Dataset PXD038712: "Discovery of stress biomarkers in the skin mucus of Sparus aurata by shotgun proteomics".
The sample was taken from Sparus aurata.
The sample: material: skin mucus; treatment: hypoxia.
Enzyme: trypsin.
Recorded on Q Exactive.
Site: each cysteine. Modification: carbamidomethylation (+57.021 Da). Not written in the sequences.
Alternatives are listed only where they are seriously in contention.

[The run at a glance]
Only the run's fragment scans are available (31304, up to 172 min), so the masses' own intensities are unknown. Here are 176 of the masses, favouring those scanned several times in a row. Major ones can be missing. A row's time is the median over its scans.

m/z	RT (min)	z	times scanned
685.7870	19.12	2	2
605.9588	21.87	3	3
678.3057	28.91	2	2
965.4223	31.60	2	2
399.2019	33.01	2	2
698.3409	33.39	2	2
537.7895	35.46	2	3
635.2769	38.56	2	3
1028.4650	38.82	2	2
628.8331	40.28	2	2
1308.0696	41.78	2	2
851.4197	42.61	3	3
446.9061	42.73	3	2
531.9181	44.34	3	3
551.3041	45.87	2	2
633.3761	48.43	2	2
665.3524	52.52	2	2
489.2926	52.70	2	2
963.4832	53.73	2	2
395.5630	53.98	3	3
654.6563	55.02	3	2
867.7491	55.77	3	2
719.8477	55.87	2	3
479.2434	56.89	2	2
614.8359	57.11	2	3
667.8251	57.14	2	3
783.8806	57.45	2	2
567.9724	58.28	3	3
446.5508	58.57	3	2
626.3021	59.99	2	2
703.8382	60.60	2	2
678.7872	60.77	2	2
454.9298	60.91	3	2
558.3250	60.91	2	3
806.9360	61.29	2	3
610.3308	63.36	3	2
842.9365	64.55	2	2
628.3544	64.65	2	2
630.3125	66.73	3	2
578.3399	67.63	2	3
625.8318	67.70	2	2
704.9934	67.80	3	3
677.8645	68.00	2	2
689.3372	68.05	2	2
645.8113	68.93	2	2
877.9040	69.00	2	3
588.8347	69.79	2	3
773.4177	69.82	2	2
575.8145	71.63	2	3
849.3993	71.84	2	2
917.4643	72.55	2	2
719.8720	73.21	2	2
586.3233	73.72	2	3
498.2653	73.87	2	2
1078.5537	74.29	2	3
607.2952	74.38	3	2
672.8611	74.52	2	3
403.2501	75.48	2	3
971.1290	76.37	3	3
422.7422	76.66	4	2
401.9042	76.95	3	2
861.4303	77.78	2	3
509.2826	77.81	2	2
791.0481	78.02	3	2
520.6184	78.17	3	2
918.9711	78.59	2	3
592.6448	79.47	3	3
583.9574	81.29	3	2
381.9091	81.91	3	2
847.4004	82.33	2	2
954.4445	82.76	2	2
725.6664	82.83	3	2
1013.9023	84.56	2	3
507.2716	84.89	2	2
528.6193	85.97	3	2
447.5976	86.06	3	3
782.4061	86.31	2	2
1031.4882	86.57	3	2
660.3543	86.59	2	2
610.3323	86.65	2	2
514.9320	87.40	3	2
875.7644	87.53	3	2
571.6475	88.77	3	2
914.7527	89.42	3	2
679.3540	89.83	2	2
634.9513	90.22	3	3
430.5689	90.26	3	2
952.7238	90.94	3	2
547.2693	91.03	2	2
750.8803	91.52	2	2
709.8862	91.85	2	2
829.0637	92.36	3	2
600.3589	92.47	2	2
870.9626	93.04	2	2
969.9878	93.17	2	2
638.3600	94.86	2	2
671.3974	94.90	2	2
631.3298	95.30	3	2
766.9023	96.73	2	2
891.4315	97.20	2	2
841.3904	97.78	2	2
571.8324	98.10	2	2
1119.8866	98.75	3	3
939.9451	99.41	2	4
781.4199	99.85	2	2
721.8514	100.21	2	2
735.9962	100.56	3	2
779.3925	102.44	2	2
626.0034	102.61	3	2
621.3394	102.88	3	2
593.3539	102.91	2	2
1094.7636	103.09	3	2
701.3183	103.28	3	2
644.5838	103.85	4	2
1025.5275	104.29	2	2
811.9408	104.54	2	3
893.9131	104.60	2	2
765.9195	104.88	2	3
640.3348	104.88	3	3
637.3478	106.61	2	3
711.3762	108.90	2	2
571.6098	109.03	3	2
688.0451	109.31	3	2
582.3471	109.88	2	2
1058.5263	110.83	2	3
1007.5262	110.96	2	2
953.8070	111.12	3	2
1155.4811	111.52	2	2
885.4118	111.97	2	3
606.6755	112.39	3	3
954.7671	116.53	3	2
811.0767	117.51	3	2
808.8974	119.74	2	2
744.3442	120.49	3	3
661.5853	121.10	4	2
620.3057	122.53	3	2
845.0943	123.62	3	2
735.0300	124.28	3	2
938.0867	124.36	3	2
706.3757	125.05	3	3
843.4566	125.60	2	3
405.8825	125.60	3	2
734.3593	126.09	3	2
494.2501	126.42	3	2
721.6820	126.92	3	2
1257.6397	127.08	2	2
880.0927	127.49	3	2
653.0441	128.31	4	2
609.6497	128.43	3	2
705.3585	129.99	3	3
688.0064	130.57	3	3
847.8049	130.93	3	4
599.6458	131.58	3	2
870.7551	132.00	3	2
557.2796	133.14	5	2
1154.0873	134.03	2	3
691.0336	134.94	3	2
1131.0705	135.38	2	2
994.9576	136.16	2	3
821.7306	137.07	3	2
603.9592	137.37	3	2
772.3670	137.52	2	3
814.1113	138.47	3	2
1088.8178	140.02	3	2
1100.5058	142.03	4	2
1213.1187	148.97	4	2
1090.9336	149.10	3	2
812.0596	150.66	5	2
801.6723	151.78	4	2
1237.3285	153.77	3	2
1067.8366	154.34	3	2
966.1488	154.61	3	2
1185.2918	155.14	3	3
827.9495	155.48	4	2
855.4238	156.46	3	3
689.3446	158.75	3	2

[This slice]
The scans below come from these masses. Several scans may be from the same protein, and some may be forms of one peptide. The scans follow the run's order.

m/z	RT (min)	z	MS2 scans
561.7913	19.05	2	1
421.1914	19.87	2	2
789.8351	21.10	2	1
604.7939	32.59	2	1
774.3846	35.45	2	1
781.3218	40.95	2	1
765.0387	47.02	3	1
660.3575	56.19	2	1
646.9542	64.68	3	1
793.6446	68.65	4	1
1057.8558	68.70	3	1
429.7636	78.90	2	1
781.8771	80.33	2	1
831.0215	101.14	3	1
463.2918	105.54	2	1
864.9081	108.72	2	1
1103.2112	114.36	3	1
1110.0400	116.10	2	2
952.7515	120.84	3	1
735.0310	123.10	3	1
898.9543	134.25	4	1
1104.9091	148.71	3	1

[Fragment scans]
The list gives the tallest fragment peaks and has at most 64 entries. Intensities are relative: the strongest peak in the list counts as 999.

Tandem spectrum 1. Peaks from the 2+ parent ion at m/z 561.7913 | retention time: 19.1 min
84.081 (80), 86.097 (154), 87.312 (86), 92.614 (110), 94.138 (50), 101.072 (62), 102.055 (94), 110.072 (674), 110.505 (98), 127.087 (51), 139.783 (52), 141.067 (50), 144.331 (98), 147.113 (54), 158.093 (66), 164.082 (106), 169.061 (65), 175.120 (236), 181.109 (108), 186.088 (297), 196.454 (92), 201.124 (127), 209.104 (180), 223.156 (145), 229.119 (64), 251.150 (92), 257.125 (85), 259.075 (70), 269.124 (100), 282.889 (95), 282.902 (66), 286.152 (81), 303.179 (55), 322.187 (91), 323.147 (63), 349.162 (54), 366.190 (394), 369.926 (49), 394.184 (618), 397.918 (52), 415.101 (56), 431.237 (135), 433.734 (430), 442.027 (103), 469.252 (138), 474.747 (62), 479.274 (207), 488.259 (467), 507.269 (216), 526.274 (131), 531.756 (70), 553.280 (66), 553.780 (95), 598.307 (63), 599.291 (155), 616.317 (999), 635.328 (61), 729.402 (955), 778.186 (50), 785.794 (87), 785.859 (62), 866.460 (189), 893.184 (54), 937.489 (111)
Interpreted peaks:
ion	m/z
y1 +R	175.120
y2 +Q	303.179
y4 +GA	431.237
y5 +G	488.259
y6 +Q	616.317
y7 +I	729.402
y8 +H	866.460
y8²⁺	433.734
y9²⁺ +A	469.252
y10²⁺ +N	526.274
b2 +AN	186.088
b3 +A	257.125
b4 +H	394.184
b5 +I	507.269
b6 +Q	635.328
y2-NH3	286.152
y6-NH3	599.291
b2-NH3	169.061
a2	158.093
a4	366.190
a5	479.274
p-NH3²⁺	553.280
internal AH-CO	181.109
internal AH	209.104
internal HI-CO	223.156
internal HI	251.150
internal AHI	322.187
internal NAH	323.147
immonium L/I	86.097
immonium Q	101.072
immonium H	110.072
Proposed peptides: {"ANAHIQGGAQR": "99%"}

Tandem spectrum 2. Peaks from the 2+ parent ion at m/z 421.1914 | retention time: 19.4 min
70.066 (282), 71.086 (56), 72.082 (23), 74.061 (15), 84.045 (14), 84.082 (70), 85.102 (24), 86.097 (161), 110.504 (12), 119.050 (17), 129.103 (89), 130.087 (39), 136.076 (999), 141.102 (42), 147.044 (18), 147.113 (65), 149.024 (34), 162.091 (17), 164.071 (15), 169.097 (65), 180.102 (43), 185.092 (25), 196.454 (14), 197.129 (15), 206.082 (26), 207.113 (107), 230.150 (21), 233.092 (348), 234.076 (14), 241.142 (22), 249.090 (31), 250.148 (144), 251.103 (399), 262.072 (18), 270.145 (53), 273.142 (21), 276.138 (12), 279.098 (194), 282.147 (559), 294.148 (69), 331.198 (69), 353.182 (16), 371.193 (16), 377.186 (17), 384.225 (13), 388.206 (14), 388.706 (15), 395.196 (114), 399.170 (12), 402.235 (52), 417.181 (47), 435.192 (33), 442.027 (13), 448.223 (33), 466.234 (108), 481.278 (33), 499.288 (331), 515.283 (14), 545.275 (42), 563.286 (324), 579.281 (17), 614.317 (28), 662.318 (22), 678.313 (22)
Interpreted peaks:
ion	m/z
y1 +K	147.113
y2 +M(ox)	294.148
y3 +T	395.196
y4 +A	466.234
y5 +P	563.286
y5²⁺	282.147
y6 +D	678.313
b2 +YD	279.098
y1-H2O	129.103
y1-NH3	130.087
y2-CH4SO	230.150
y2-H2O	276.138
y3-CH4SO	331.198
y3-H2O	377.186
y4-CH4SO	402.235
y4-H2O	448.223
y5-CH4SO	499.288
y5-H2O	545.275
y5-CH4SO²⁺	250.148
y5-H2O²⁺	273.142
y6-CH4SO	614.317
a2	251.103
internal PA-CO	141.102
internal PA	169.097
internal TM(ox)	249.090
internal PAT	270.145
internal PATM(ox)	417.181
immonium P	70.066
immonium T	74.061
immonium K-NH3	84.082
immonium Y	136.076
Proposed peptides: {"YDPATM(ox)K": "99%"}

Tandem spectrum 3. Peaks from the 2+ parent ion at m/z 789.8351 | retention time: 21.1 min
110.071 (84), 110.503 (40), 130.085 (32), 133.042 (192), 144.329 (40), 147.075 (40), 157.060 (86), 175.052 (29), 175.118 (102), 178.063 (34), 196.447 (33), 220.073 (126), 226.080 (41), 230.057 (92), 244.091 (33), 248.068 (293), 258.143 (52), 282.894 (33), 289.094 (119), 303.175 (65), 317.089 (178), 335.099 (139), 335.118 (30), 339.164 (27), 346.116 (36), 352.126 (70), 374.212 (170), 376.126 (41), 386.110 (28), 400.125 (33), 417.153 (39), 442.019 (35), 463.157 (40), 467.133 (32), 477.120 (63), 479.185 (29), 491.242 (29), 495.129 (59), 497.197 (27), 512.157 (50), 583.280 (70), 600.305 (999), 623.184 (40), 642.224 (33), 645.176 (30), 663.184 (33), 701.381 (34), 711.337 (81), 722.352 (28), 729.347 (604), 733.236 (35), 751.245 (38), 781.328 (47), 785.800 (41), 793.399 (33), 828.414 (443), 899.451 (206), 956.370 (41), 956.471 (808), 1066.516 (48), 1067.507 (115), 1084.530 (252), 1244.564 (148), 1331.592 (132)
Interpreted peaks:
ion	m/z
y1 +R	175.118
y2 +Q	303.175
y3 +A	374.212
y5 +PE	600.305
y6 +E	729.347
y7 +V	828.414
y8 +A	899.451
y9 +G	956.471
y10 +Q	1084.530
y11 +C	1244.564
y12 +S	1331.592
b2 +CS	248.068
b3 +S	335.099
b4 +C	495.129
b5 +Q	623.184
b7 +GA	751.245
y5-NH3	583.280
y6-H2O	711.337
y10-H2O	1066.516
y10-NH3	1067.507
b2-H2O	230.057
b3-H2O	317.089
b4-H2O	477.120
b6-NH3	663.184
b7-H2O	733.236
a1	133.042
a2	220.073
a4	467.133
internal CQ	289.094
internal CQG	346.116
internal SCQ	376.126
internal CQGA	417.153
internal SSCQ	463.157
Proposed peptides: {"CSSCQGAVEPEAQR": "99%"}

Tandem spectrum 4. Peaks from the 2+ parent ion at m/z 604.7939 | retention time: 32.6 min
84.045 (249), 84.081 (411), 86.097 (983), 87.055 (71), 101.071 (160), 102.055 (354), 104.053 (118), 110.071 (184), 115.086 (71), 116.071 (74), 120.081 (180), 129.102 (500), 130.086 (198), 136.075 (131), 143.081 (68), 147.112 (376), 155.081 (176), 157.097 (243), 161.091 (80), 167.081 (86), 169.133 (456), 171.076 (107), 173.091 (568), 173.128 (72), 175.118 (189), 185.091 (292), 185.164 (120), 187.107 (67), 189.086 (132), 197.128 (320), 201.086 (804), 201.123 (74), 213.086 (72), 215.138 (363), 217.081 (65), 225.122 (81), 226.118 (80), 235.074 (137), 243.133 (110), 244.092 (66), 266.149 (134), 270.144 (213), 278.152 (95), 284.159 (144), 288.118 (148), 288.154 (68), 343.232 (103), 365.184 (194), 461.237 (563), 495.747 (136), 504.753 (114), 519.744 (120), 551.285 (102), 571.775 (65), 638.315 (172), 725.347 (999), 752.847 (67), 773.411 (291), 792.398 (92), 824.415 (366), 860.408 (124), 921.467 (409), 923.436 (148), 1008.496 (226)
Interpreted peaks:
ion	m/z
y1 +K	147.112
y2 +M	278.152
y3 +S	365.184
y5 +SV	551.285
y6 +S	638.315
y7 +S	725.347
y8 +V	824.415
y9 +P	921.467
y9²⁺	461.237
y10 +S	1008.496
y10²⁺	504.753
b2 +AE	201.086
b3 +S	288.118
y1-H2O	129.102
y1-NH3	130.086
y10-H2O²⁺	495.747
a2	173.091
internal SPV-H2O	266.149
internal SPV	284.159
immonium E-H2O	84.045
immonium K-NH3	84.081
immonium E	102.055
immonium M	104.053
Proposed peptides: {"AESPVSSSVSMK": "99%"}

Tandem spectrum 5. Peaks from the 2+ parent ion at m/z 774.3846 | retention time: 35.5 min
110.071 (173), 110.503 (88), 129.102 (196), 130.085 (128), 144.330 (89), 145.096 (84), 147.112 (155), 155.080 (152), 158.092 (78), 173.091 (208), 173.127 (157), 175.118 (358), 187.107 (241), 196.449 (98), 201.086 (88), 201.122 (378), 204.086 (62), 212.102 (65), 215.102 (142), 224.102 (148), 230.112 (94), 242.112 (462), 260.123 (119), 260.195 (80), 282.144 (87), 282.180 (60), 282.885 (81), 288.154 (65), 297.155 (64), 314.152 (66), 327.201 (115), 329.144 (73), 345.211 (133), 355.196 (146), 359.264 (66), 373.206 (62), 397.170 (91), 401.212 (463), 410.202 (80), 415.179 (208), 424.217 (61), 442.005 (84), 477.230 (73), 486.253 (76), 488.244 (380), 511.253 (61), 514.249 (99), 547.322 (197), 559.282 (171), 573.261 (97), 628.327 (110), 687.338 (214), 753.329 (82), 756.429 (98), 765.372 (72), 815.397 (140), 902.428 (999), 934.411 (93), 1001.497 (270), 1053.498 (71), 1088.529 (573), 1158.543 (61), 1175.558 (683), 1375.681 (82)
Interpreted peaks:
ion	m/z
y1 +R	175.118
y3 +PE	401.212
y4 +S	488.244
y5 +A	559.282
y6 +Q	687.338
y7 +Q	815.397
y8 +S	902.428
y9 +V	1001.497
y10 +S	1088.529
y11 +S	1175.558
y13 +SL	1375.681
b2 +AT	173.091
b3 +S	260.123
b4 +L	373.206
y1-NH3	158.092
y11-NH3	1158.543
b2-H2O	155.080
b3-H2O	242.112
b4-H2O	355.196
b7-H2O	628.327
a2	145.096
a4	345.211
p-H2O²⁺	765.372
internal SL-CO	173.127
internal SV	187.107
internal SL	201.122
internal SLS	288.154
Proposed peptides: {"ATSLSSVSQQASPER": "99%"}

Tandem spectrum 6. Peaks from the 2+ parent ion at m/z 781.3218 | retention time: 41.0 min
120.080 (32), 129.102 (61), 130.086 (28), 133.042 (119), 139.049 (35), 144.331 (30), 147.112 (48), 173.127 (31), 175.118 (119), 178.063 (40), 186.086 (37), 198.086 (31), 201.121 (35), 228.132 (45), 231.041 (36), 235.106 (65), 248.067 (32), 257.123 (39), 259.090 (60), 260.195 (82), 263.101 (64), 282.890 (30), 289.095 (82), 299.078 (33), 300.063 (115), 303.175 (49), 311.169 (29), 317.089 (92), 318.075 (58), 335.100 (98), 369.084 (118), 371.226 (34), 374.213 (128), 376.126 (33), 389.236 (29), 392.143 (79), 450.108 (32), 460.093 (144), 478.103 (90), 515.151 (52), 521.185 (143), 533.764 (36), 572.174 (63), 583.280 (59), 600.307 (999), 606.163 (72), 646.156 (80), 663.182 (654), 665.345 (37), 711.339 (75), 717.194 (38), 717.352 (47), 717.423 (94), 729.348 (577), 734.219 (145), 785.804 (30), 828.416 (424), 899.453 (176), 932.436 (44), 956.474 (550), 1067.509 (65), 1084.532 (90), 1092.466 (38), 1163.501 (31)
Interpreted peaks: nothing assigned
Proposed peptides: no peptide assigned

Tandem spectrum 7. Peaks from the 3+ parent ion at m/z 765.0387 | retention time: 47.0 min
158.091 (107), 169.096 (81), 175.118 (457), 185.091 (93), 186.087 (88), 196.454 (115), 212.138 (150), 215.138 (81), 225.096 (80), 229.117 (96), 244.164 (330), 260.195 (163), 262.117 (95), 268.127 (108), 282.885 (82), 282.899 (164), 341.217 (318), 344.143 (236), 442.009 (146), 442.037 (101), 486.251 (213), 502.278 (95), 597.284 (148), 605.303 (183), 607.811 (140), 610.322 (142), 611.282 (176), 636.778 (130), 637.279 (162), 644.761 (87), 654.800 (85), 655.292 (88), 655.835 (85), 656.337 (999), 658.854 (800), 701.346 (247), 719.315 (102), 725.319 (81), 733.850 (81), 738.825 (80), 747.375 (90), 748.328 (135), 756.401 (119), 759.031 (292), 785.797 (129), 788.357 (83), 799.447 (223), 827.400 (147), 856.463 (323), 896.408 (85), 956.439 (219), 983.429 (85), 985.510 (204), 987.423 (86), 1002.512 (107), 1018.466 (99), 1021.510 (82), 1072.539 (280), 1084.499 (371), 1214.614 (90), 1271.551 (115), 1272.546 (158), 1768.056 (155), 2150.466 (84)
Interpreted peaks:
ion	m/z
y1 +R	175.118
y4 +PVM	502.278
y7 +PLS	799.447
y8 +G	856.463
y9 +E	985.510
y10 +S	1072.539
y11²⁺ +H	605.303
y13²⁺ +EQ	733.850
b8	827.400
b9 +E	956.439
b10 +Q	1084.499
b11²⁺ +H	611.282
b12²⁺ +S	654.800
b13²⁺ +E	719.315
b17²⁺	896.408
y1-NH3	158.091
b14-H2O²⁺	738.825
p-H2O³⁺	759.031
Proposed peptides: {"AASTRPQDEQHSEGPLSPVMR": "90%"}

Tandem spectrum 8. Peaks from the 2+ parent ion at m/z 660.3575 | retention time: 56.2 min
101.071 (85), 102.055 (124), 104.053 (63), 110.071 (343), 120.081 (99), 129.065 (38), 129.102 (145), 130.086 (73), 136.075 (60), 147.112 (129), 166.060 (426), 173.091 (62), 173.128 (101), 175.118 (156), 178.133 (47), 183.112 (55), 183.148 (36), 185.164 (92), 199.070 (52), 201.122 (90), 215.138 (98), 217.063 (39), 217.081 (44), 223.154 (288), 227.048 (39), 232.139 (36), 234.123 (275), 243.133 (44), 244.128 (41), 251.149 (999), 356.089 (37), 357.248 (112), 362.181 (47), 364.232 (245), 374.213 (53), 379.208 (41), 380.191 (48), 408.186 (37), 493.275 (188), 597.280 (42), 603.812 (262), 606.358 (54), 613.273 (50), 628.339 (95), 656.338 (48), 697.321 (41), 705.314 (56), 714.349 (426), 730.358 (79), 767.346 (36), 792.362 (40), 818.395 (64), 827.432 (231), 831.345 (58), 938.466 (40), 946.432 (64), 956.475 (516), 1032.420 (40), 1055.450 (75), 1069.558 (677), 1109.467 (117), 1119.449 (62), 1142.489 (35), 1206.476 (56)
Interpreted peaks:
ion	m/z
y1 +R	175.118
y3 +QA	374.213
y6 +PNE	714.349
y7 +L	827.432
y8 +E	956.475
y9 +I	1069.558
y10²⁺ +H	603.812
b2 +IH	251.149
b3 +I	364.232
b4 +E	493.275
b5 +L	606.358
y6-NH3	697.321
y8-H2O	938.466
a2	223.154
internal IE-CO	215.138
internal IE	243.133
internal HIE-H2O	362.181
internal HIE	380.191
immonium Q	101.071
immonium E	102.055
immonium H	110.071
Proposed peptides: {"IHIELPNEQAR": "99%"}

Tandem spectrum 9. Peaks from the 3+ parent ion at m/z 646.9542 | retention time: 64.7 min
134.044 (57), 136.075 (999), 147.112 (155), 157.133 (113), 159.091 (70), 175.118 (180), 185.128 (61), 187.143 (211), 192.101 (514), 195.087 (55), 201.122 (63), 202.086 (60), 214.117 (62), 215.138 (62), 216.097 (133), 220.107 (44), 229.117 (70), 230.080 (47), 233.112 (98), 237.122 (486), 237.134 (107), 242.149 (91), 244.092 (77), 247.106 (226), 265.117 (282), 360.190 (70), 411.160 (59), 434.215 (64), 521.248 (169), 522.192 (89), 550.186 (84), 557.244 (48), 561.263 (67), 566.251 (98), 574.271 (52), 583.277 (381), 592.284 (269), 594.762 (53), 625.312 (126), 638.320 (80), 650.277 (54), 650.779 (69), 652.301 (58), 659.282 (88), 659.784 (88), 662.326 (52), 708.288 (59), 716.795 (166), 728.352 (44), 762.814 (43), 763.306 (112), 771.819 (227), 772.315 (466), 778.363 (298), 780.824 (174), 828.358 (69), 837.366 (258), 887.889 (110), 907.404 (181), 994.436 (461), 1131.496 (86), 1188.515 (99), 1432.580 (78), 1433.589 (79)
Interpreted peaks: nothing assigned
Proposed peptides: no confident match

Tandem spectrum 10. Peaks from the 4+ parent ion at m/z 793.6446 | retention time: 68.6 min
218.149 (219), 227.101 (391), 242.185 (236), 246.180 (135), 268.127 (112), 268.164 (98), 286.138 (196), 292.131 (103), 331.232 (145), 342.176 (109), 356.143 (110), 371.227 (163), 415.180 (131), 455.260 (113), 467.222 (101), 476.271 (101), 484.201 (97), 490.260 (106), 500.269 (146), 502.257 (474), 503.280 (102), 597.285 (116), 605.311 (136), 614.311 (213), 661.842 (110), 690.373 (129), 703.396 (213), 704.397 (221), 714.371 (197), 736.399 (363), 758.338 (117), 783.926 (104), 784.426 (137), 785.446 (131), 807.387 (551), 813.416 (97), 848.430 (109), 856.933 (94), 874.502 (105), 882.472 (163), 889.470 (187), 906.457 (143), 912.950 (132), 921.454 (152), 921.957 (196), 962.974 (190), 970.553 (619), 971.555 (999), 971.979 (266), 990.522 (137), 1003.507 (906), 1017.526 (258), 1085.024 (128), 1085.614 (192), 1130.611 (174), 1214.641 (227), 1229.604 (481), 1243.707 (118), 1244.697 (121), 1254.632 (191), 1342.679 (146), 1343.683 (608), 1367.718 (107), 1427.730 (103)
Interpreted peaks:
ion	m/z
y2 +VK	246.180
y4 +TE	476.271
y5 +E	605.311
y7 +AM	807.387
y8 +V	906.457
y9 +P	1003.507
y9²⁺	502.257
y11 +PE	1229.604
b7	785.446
b13	1427.730
b13²⁺	714.371
b15²⁺ +PT	813.416
b16²⁺ +S	856.933
b17²⁺ +E	921.454
b18²⁺ +T	971.979
b20²⁺ +PE	1085.024
b12-H2O²⁺	661.842
b17-NH3²⁺	912.950
b18-H2O²⁺	962.974
internal TSP-H2O	268.127
internal PVA	268.164
internal TSP	286.138
internal PEE	356.143
internal PTSE	415.180
b17²⁺ iso1	921.957
Proposed peptides: {"KKPTTQTPEEVTSPTSETPEPVAMETEVK": "90%"}
Looks chimeric with: IKEENPGISIGDIAK, 2+, precursor 792.44. Ions: y2 218.149, b2 242.185, y3 331.232, b3 371.227, b4 500.269, y5 503.280, b5 614.311, y7 703.396, y10 970.553, y13 1342.679

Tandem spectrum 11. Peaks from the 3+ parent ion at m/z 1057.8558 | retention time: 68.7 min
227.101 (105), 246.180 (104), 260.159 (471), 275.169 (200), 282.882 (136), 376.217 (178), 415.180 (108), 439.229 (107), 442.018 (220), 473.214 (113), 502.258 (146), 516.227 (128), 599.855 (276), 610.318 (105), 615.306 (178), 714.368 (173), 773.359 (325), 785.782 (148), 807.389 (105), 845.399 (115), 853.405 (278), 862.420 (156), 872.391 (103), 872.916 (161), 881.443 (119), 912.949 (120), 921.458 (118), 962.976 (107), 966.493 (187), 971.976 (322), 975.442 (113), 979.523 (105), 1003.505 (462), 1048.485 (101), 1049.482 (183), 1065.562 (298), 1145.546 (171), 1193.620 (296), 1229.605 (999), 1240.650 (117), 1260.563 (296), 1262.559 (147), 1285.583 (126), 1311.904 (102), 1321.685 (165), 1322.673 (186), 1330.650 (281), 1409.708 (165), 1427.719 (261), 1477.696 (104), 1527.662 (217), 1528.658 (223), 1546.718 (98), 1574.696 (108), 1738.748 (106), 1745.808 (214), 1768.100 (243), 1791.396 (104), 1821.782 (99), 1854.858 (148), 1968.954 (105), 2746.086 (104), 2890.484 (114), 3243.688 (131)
The same neutral mass as scan 10, in a different charge state and at about the same time. The peaks in common include that scan's b13²⁺, b17²⁺, b18²⁺, y2, y7, y9, y9²⁺ and y11.
Interpreted peaks:
ion	m/z
y2 +VK	246.180
y7	807.389
y9 +PV	1003.505
y9²⁺	502.258
y11 +PE	1229.605
y11²⁺	615.306
y12 +T	1330.650
y14 +SE	1546.718
y16²⁺ +PT	872.916
b13²⁺	714.368
b17²⁺	921.458
b18²⁺ +T	971.976
b17-NH3²⁺	912.949
b18-H2O²⁺	962.976
internal PTSE	415.180
internal PTSET	516.227
Proposed peptides: {"KKPTTQTPEEVTSPTSETPEPVAMETEVK": "90%"}

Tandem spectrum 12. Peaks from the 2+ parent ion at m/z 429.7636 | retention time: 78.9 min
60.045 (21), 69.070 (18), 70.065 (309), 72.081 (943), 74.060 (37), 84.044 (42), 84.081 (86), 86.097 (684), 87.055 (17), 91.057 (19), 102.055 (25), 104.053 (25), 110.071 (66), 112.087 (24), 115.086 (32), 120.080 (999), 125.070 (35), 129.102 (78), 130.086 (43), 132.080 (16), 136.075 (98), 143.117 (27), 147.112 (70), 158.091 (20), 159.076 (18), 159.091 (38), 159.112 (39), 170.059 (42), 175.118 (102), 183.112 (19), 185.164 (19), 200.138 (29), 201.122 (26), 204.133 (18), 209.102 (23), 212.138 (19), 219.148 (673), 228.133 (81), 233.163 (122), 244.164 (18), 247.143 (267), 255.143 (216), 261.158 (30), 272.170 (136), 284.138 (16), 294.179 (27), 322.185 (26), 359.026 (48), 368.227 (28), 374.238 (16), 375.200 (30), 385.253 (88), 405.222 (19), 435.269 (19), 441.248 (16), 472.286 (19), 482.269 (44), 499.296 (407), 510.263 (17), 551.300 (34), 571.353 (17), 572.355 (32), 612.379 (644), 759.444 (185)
Interpreted peaks: nothing assigned
Proposed peptides: none found

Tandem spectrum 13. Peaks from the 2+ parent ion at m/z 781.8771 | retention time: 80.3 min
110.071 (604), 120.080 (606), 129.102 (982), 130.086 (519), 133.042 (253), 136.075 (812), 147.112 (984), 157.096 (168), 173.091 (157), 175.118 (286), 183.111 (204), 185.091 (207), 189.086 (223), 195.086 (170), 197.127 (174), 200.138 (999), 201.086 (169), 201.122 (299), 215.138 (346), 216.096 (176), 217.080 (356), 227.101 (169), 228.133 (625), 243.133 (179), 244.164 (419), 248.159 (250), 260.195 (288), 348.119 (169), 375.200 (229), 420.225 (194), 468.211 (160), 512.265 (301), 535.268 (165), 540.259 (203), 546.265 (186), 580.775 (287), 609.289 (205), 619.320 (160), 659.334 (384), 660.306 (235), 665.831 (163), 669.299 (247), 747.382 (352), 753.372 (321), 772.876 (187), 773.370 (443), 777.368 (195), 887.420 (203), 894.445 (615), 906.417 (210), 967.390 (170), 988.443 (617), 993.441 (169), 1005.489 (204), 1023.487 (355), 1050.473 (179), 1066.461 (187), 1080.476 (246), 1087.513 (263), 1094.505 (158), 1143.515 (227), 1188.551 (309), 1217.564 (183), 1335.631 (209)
Interpreted peaks:
ion	m/z
y1 +K	147.112
y2 +L	260.195
y3 +C	420.225
y6 +GAA	619.320
y8 +GA	747.382
y9 +F	894.445
y10 +E	1023.487
y11²⁺ +H	580.775
y12 +G	1217.564
y12²⁺	609.289
y13²⁺ +L	665.831
b5	540.259
b6 +E	669.299
b12	1143.515
y1-H2O	129.102
y1-NH3	130.086
a5	512.265
immonium H	110.071
immonium F	120.080
immonium C(cam)	133.042
Proposed peptides: {"MTLGHEFGAGAACLK": "99%"}
Looks chimeric with: SNPSHLTELDLSYNNPGDSGVK, 3+, precursor 782.04. Ions: y7 659.334, y8 773.370, y9 887.420, y10 1050.473, b10 1094.505

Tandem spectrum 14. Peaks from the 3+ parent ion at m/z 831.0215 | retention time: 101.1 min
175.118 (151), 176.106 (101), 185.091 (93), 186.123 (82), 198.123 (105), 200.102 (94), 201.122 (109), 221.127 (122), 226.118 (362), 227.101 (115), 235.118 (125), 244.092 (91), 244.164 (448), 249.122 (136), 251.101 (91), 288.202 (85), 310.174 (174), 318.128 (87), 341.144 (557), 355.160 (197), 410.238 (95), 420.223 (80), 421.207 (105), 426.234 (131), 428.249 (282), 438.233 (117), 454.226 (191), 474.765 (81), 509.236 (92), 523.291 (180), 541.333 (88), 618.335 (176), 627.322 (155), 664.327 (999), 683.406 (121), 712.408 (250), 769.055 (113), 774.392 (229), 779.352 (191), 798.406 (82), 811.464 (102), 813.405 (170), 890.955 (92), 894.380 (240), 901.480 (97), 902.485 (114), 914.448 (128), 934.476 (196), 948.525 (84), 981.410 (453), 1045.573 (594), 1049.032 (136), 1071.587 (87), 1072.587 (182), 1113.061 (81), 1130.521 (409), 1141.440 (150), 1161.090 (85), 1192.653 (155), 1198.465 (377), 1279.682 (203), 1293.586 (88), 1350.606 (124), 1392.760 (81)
Interpreted peaks:
ion	m/z
y2 +YK	310.174
y3 +Q	438.233
y5 +PE	664.327
y6 +D	779.352
y7 +D	894.380
y8 +S	981.410
y9 +C	1141.440
y10 +G	1198.465
b2 +FT	249.122
b6	627.322
b7 +W	813.405
b8 +T	914.448
b10 +TD	1130.521
b11 +Y	1293.586
b12 +G	1350.606
y3-H2O	420.223
y3-NH3	421.207
a2	221.127
internal TTD	318.128
internal PEQ	355.160
Proposed peptides: {"FTIGHAWTTDYGCSDDPEQYK": "99%"}

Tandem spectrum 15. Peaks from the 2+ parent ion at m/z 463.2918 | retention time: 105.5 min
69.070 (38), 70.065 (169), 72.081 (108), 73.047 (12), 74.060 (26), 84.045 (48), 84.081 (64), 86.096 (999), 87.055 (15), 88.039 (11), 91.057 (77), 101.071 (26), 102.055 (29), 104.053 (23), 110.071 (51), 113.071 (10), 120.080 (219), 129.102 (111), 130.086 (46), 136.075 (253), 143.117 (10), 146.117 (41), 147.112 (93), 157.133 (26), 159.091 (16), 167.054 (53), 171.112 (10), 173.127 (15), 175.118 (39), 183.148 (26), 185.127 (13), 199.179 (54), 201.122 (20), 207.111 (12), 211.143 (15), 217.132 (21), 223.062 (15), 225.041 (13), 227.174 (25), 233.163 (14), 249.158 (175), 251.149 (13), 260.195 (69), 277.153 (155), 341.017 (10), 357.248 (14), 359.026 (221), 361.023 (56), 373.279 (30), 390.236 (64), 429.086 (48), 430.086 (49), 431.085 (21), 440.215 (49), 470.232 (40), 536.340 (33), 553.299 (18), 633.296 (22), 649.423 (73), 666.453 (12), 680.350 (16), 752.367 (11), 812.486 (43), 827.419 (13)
Interpreted peaks:
ion	m/z
y1 +K	147.112
y2 +I	260.195
y3 +L	373.279
y4 +Y	536.340
y5 +L	649.423
y6 +Y	812.486
b2 +IY	277.153
b3 +L	390.236
b4 +Y	553.299
y1-H2O	129.102
y1-NH3	130.086
a2	249.158
internal LI-CO	199.179
internal LI	227.174
internal YLY	440.215
immonium K-NH3	84.081
immonium L/I	86.096
immonium Y	136.075
Proposed peptides: {"IYLYLIK": "99%"}

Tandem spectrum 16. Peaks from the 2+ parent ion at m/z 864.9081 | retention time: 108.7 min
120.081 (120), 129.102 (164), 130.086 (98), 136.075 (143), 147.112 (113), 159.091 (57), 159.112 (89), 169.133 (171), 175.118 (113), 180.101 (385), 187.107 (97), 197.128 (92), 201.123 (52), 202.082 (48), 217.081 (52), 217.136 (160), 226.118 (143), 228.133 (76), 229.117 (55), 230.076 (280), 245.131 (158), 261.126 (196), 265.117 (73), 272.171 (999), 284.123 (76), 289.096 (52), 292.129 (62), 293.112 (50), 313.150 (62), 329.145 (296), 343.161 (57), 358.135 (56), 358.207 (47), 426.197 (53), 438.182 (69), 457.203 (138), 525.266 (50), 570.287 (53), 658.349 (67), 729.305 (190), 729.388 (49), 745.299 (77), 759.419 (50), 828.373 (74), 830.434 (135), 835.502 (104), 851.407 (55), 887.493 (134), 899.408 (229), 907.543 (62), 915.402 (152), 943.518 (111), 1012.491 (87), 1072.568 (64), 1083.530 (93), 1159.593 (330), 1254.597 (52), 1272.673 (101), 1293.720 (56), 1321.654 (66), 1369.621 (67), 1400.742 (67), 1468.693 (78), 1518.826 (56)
Interpreted peaks:
ion	m/z
y1 +K	147.112
y3 +CM	438.182
y5 +YQ	729.305
y6 +V	828.373
y7 +A	899.408
y8 +I	1012.491
y9 +A	1083.530
y11 +GN	1254.597
y12 +D	1369.621
y13 +V	1468.693
b2 +LM(ox)	261.126
y1-H2O	129.102
y1-NH3	130.086
b2-CH4SO	197.128
internal DGNA	358.135
immonium Y	136.075
Proposed peptides: {"LM(ox)VDGNAIAVYQCMK": "99%"}

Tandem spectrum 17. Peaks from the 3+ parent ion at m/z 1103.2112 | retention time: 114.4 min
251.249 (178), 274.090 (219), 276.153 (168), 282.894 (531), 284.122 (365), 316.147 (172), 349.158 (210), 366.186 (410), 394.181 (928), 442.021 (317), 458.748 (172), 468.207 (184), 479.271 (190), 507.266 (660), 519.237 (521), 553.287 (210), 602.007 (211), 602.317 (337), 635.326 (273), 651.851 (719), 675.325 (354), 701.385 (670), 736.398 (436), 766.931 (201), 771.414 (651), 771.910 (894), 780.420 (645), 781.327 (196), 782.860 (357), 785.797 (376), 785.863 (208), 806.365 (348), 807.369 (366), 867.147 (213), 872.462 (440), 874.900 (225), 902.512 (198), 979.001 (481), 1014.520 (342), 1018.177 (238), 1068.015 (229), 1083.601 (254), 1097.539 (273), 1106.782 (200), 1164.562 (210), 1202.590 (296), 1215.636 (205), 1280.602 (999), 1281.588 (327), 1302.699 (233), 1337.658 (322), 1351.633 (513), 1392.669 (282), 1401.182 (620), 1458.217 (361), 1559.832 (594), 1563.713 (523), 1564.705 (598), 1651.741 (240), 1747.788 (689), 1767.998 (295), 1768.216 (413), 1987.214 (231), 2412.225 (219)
Interpreted peaks: nothing assigned
Proposed peptides: unidentified

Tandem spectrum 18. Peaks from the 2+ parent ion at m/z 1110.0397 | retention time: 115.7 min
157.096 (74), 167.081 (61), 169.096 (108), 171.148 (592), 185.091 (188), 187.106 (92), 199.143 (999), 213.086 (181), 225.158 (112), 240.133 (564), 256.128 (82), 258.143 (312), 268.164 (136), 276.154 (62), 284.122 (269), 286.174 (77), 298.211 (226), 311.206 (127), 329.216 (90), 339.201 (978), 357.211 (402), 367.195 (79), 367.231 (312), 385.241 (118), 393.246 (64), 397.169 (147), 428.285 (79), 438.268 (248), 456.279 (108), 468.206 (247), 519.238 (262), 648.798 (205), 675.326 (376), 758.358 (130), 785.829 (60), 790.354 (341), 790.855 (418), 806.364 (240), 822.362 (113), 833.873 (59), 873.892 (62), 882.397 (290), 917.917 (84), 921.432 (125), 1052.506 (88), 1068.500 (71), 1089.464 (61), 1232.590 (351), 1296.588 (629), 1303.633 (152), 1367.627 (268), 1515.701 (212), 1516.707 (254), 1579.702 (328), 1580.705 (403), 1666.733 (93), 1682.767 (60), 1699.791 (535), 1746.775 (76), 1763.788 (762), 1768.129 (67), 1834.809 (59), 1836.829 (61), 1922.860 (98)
Interpreted peaks:
ion	m/z
y2 +EK	276.154
y4 +NE	519.238
y6 +GV	675.326
y7 +M(ox)	822.362
y8 +V	921.432
y9 +F	1068.500
y11 +PM	1296.588
y11²⁺	648.798
y12 +A	1367.627
y14 +PD	1579.702
y14²⁺	790.354
y15 +S	1666.733
y15²⁺	833.873
y16 +P	1763.788
y16²⁺	882.397
y17 +A	1834.809
y17²⁺	917.917
b2 +VV	199.143
b3 +V	298.211
b4 +S	385.241
b5 +A	456.279
y2-H2O	258.143
y7-CH4SO	758.358
y11-CH4SO	1232.590
y12-CH4SO	1303.633
y14-CH4SO	1515.701
y16-CH4SO	1699.791
y16-NH3	1746.775
y16-NH3²⁺	873.892
b4-H2O	367.231
b5-H2O	438.268
a2	171.148
a5	428.285
internal GV	157.096
internal PS-H2O	167.081
internal AP	169.096
internal PS	185.091
internal VS	187.106
internal PD	213.086
internal SAP	256.128
internal VVS-H2O	268.164
internal PDA	284.122
internal VVS	286.174
internal VVSA	357.211
internal PSPD	397.169
internal PSPDA	468.206
y14²⁺ iso1	790.855
y14-CH4SO iso1	1516.707
y14 iso1	1580.705
Proposed peptides: {"VVVSAPSPDAPMFVM(ox)GVNEEK": "90%", "VVVSAPSPDAPM(ox)FVMGVNEEK": "10%"}

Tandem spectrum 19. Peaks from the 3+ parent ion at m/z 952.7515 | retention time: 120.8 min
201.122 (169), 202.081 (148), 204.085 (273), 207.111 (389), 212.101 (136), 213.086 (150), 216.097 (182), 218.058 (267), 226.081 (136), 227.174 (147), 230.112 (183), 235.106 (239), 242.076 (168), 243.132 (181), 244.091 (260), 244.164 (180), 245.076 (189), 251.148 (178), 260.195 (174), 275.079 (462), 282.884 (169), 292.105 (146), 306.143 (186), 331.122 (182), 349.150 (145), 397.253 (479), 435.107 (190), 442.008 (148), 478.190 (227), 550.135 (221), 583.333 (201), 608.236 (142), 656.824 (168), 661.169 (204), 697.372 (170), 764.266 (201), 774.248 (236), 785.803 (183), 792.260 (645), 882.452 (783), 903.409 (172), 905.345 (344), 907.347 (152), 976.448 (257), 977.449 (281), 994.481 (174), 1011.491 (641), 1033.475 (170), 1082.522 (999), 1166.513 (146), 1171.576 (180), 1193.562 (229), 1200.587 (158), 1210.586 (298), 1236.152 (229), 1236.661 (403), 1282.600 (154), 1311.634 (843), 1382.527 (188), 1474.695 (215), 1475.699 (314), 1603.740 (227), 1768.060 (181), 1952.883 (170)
Interpreted peaks:
ion	m/z
y2 +LK	260.195
y3 +H	397.253
y4 +W	583.333
y5 +N	697.372
y7 +GQ	882.452
y8 +E	1011.491
y9 +A	1082.522
y10 +Q	1210.586
y11 +T	1311.634
y12 +Y	1474.695
y13 +E	1603.740
y16²⁺ +FSN	976.448
b2 +CG	218.058
b3 +G	275.079
b4 +C	435.107
b5 +D	550.135
b7 +EL	792.260
b8 +I	905.345
b12	1382.527
y10-NH3	1193.562
b6-H2O	661.169
b7-H2O	774.248
a7	764.266
internal SN	202.081
internal FS-CO	207.111
internal TQ-H2O	212.101
internal NE-CO	216.097
internal NE-H2O	226.081
internal LI	227.174
internal TQ	230.112
internal FS	235.106
internal EL	243.132
internal NE	244.091
internal DE	245.076
internal HL	251.148
internal SNE	331.122
internal FSN	349.150
internal FSNE	478.190
y12 iso1	1475.699
Proposed peptides: {"CGGCDELIFSNEYTQAEGQNWHLK": "99%"}

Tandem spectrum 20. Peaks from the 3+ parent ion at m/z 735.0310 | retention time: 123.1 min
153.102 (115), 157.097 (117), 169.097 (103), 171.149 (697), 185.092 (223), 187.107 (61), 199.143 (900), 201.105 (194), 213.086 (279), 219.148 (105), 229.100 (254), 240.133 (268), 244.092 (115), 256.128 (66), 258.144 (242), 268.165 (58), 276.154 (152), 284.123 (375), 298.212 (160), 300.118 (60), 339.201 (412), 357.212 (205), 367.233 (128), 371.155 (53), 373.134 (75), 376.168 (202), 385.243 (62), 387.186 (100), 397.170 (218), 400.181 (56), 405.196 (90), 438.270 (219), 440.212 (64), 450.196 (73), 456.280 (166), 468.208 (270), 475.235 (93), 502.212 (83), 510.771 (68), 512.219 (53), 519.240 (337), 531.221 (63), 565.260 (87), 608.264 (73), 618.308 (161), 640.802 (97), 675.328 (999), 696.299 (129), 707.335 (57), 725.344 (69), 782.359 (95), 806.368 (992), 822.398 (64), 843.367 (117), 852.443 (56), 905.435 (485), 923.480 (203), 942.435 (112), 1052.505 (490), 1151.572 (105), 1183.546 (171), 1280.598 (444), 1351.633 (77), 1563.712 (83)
Relative to scan 18, the neutral mass is about 15.99 Da lighter. The peaks in common include that scan's b2, b3, b4, b5, y2, y4 and y6. Moved by the same mass, divided by the ion's charge: that scan's y7 to 806.368, y8 to 905.435, y9 to 1052.505, y11 to 1280.598, y11²⁺ to 640.802.
Interpreted peaks:
ion	m/z
y2 +EK	276.154
y3 +E	405.196
y4 +N	519.240
y5 +V	618.308
y6 +G	675.328
y7 +M	806.368
y8 +V	905.435
y9 +F	1052.505
y10 +M	1183.546
y11 +P	1280.598
y11²⁺	640.802
y12 +A	1351.633
y14 +PD	1563.712
y14²⁺	782.359
b2 +VV	199.143
b3 +V	298.212
b4 +S	385.243
b5 +A	456.280
b9	852.443
b10 +A	923.480
b12 +PM	1151.572
y2-H2O	258.144
y3-H2O	387.186
y4-NH3	502.212
b4-H2O	367.233
b5-H2O	438.270
a2	171.149
internal GV	157.097
internal AP	169.097
internal PS	185.092
internal VS	187.107
internal PM-CO	201.105
internal PD	213.086
internal PM	229.100
internal NE	244.092
internal SAP	256.128
internal PDA	284.123
internal SPD	300.118
internal VVSA	357.212
internal SPDA	371.155
internal NEE	373.134
internal PMF	376.168
internal PSPD	397.170
internal GVNE	400.181
internal PSPDA	468.208
internal PMFV	475.235
internal PDAPM	512.219
internal PSPDAP	565.260
Proposed peptides: {"VVVSAPSPDAPMFVMGVNEEK": "99%"}

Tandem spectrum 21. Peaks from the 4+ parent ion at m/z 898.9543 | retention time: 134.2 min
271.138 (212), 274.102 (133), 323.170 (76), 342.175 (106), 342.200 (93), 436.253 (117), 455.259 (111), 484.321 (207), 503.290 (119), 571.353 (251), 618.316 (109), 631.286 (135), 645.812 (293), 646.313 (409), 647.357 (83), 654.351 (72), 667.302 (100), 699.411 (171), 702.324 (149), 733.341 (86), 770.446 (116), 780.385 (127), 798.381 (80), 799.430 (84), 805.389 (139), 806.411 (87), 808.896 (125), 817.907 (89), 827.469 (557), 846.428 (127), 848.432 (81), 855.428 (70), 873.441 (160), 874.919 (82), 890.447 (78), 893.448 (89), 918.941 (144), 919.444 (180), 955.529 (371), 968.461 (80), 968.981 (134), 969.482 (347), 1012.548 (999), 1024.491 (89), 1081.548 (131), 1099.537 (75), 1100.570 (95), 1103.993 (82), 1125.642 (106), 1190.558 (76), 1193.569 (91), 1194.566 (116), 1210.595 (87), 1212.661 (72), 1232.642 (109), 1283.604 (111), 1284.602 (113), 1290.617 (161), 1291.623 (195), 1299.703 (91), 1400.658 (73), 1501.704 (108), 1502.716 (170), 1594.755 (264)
Interpreted peaks:
ion	m/z
y4	484.321
y5 +S	571.353
y6 +Q	699.411
y7 +A	770.446
y8 +G	827.469
y10 +GA	955.529
y11 +G	1012.548
y12 +I	1125.642
y13 +S	1212.661
y14 +S	1299.703
b3 +AQA	271.138
b4 +A	342.175
b5 +L	455.259
b7 +QA	654.351
b18²⁺	817.907
b20²⁺ +MA	918.941
y27-NH3²⁺	1194.566
b18-H2O²⁺	808.896
b34-H2O²⁺	1502.716
b36-H2O²⁺	1594.755
internal SAD	274.102
b20²⁺ iso1	919.444
Proposed peptides: {"AQAALQAVNALHGGGMGSMAISADASSIGGAGAQSPVLR": "90%"}

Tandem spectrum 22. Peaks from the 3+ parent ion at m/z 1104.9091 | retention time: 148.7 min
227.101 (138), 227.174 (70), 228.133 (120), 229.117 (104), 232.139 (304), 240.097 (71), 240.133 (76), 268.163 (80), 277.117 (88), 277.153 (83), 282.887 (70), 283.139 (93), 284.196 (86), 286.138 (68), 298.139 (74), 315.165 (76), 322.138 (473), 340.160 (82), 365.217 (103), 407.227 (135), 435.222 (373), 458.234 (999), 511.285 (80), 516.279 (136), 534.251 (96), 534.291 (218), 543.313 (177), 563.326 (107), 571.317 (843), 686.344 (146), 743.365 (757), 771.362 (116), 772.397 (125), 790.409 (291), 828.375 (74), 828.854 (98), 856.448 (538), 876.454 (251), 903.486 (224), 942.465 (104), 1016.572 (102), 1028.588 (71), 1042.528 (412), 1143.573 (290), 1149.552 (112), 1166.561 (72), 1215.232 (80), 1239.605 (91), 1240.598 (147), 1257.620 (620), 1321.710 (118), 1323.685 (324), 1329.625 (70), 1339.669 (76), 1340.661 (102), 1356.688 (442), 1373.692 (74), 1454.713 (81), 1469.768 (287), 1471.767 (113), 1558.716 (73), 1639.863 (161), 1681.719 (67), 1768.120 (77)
Interpreted peaks:
ion	m/z
y2 +GR	232.139
y4 +PE	458.234
y5 +L	571.317
y6 +D	686.344
y7 +G	743.365
y8 +I	856.448
y9 +W	1042.528
y10 +T	1143.573
y11 +N	1257.620
y12 +V	1356.688
y13 +L	1469.768
y15 +GL	1639.863
b3 +SAY	322.138
b4 +L	435.222
b5 +V	534.291
b8 +GQA	790.409
b9 +I	903.486
b10 +L	1016.572
y5-H2O²⁺	277.153
y11-H2O	1239.605
y11-NH3	1240.598
y12-NH3	1339.669
b5-H2O	516.279
b8-H2O	772.397
b15-H2O	1373.692
a4	407.227
internal PE	227.101
internal IL	227.174
internal DL	229.117
internal PGQ	283.139
internal ILG	284.196
internal IGD	286.138
internal VNT	315.165
internal GPGQ	340.160
y12-NH3 iso1	1340.661
Proposed peptides: {"SAYLVGQAILGSSSGPGQGLLVNTWIGDLPEGR": "99%"}

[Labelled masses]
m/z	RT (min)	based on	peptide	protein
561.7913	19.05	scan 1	ANAHIQGGAQR	GAPDHS
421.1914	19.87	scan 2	YDPATM(ox)K	GAPDHS
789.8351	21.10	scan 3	CSSCQGAVEPEAQR	TES
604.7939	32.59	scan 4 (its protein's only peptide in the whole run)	AESPVSSSVSMK	NACHT domain-containing protein (A0A671W261) (rests on one peptide)
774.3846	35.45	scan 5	ATSLSSVSQQASPER	PI4KA
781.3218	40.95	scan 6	unknown	-
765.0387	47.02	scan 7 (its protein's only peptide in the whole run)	AASTRPQDEQHSEGPLSPVMR	TKFC (rests on one peptide)
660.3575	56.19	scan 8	IHIELPNEQAR	PSMC6
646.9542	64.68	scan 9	unknown	-
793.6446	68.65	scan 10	KKPTTQTPEEVTSPTSETPEPVAMETEVK	eif5b
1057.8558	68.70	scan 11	KKPTTQTPEEVTSPTSETPEPVAMETEVK	eif5b
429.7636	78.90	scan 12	unknown	-
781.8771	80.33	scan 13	MTLGHEFGAGAACLK	TES
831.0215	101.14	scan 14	FTIGHAWTTDYGCSDDPEQYK	Prolyl endopeptidase (A0A671VWZ2)
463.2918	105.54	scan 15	IYLYLIK	GARS1
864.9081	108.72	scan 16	LM(ox)VDGNAIAVYQCMK	GAPDHS
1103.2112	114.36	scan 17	unknown	-
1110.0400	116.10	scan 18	VVVSAPSPDAPMFVM(ox)GVNEEK (site uncertain)	GAPDHS
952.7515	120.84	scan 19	CGGCDELIFSNEYTQAEGQNWHLK	TES
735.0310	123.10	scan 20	VVVSAPSPDAPMFVMGVNEEK	GAPDHS
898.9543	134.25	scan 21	AQAALQAVNALHGGGMGSMAISADASSIGGAGAQSPVLR	PTBP1
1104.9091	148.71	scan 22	SAYLVGQAILGSSSGPGQGLLVNTWIGDLPEGR	Ependymin-1-like (A0A671XUL0)

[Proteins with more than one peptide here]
- Scans 1, 2, 16, 18 and 20: 4 peptides of Glyceraldehyde-3-phosphate dehydrogenase (GAPDHS, A0A671WFH9). These scans cover residues 66-80 and 107-145 of its 335 residues.
- Scans 3, 13 and 19: 3 peptides of Testin (TES, A0A671V1X9). These scans cover residues 10-24, 566-589 and 626-639 of its 687 residues.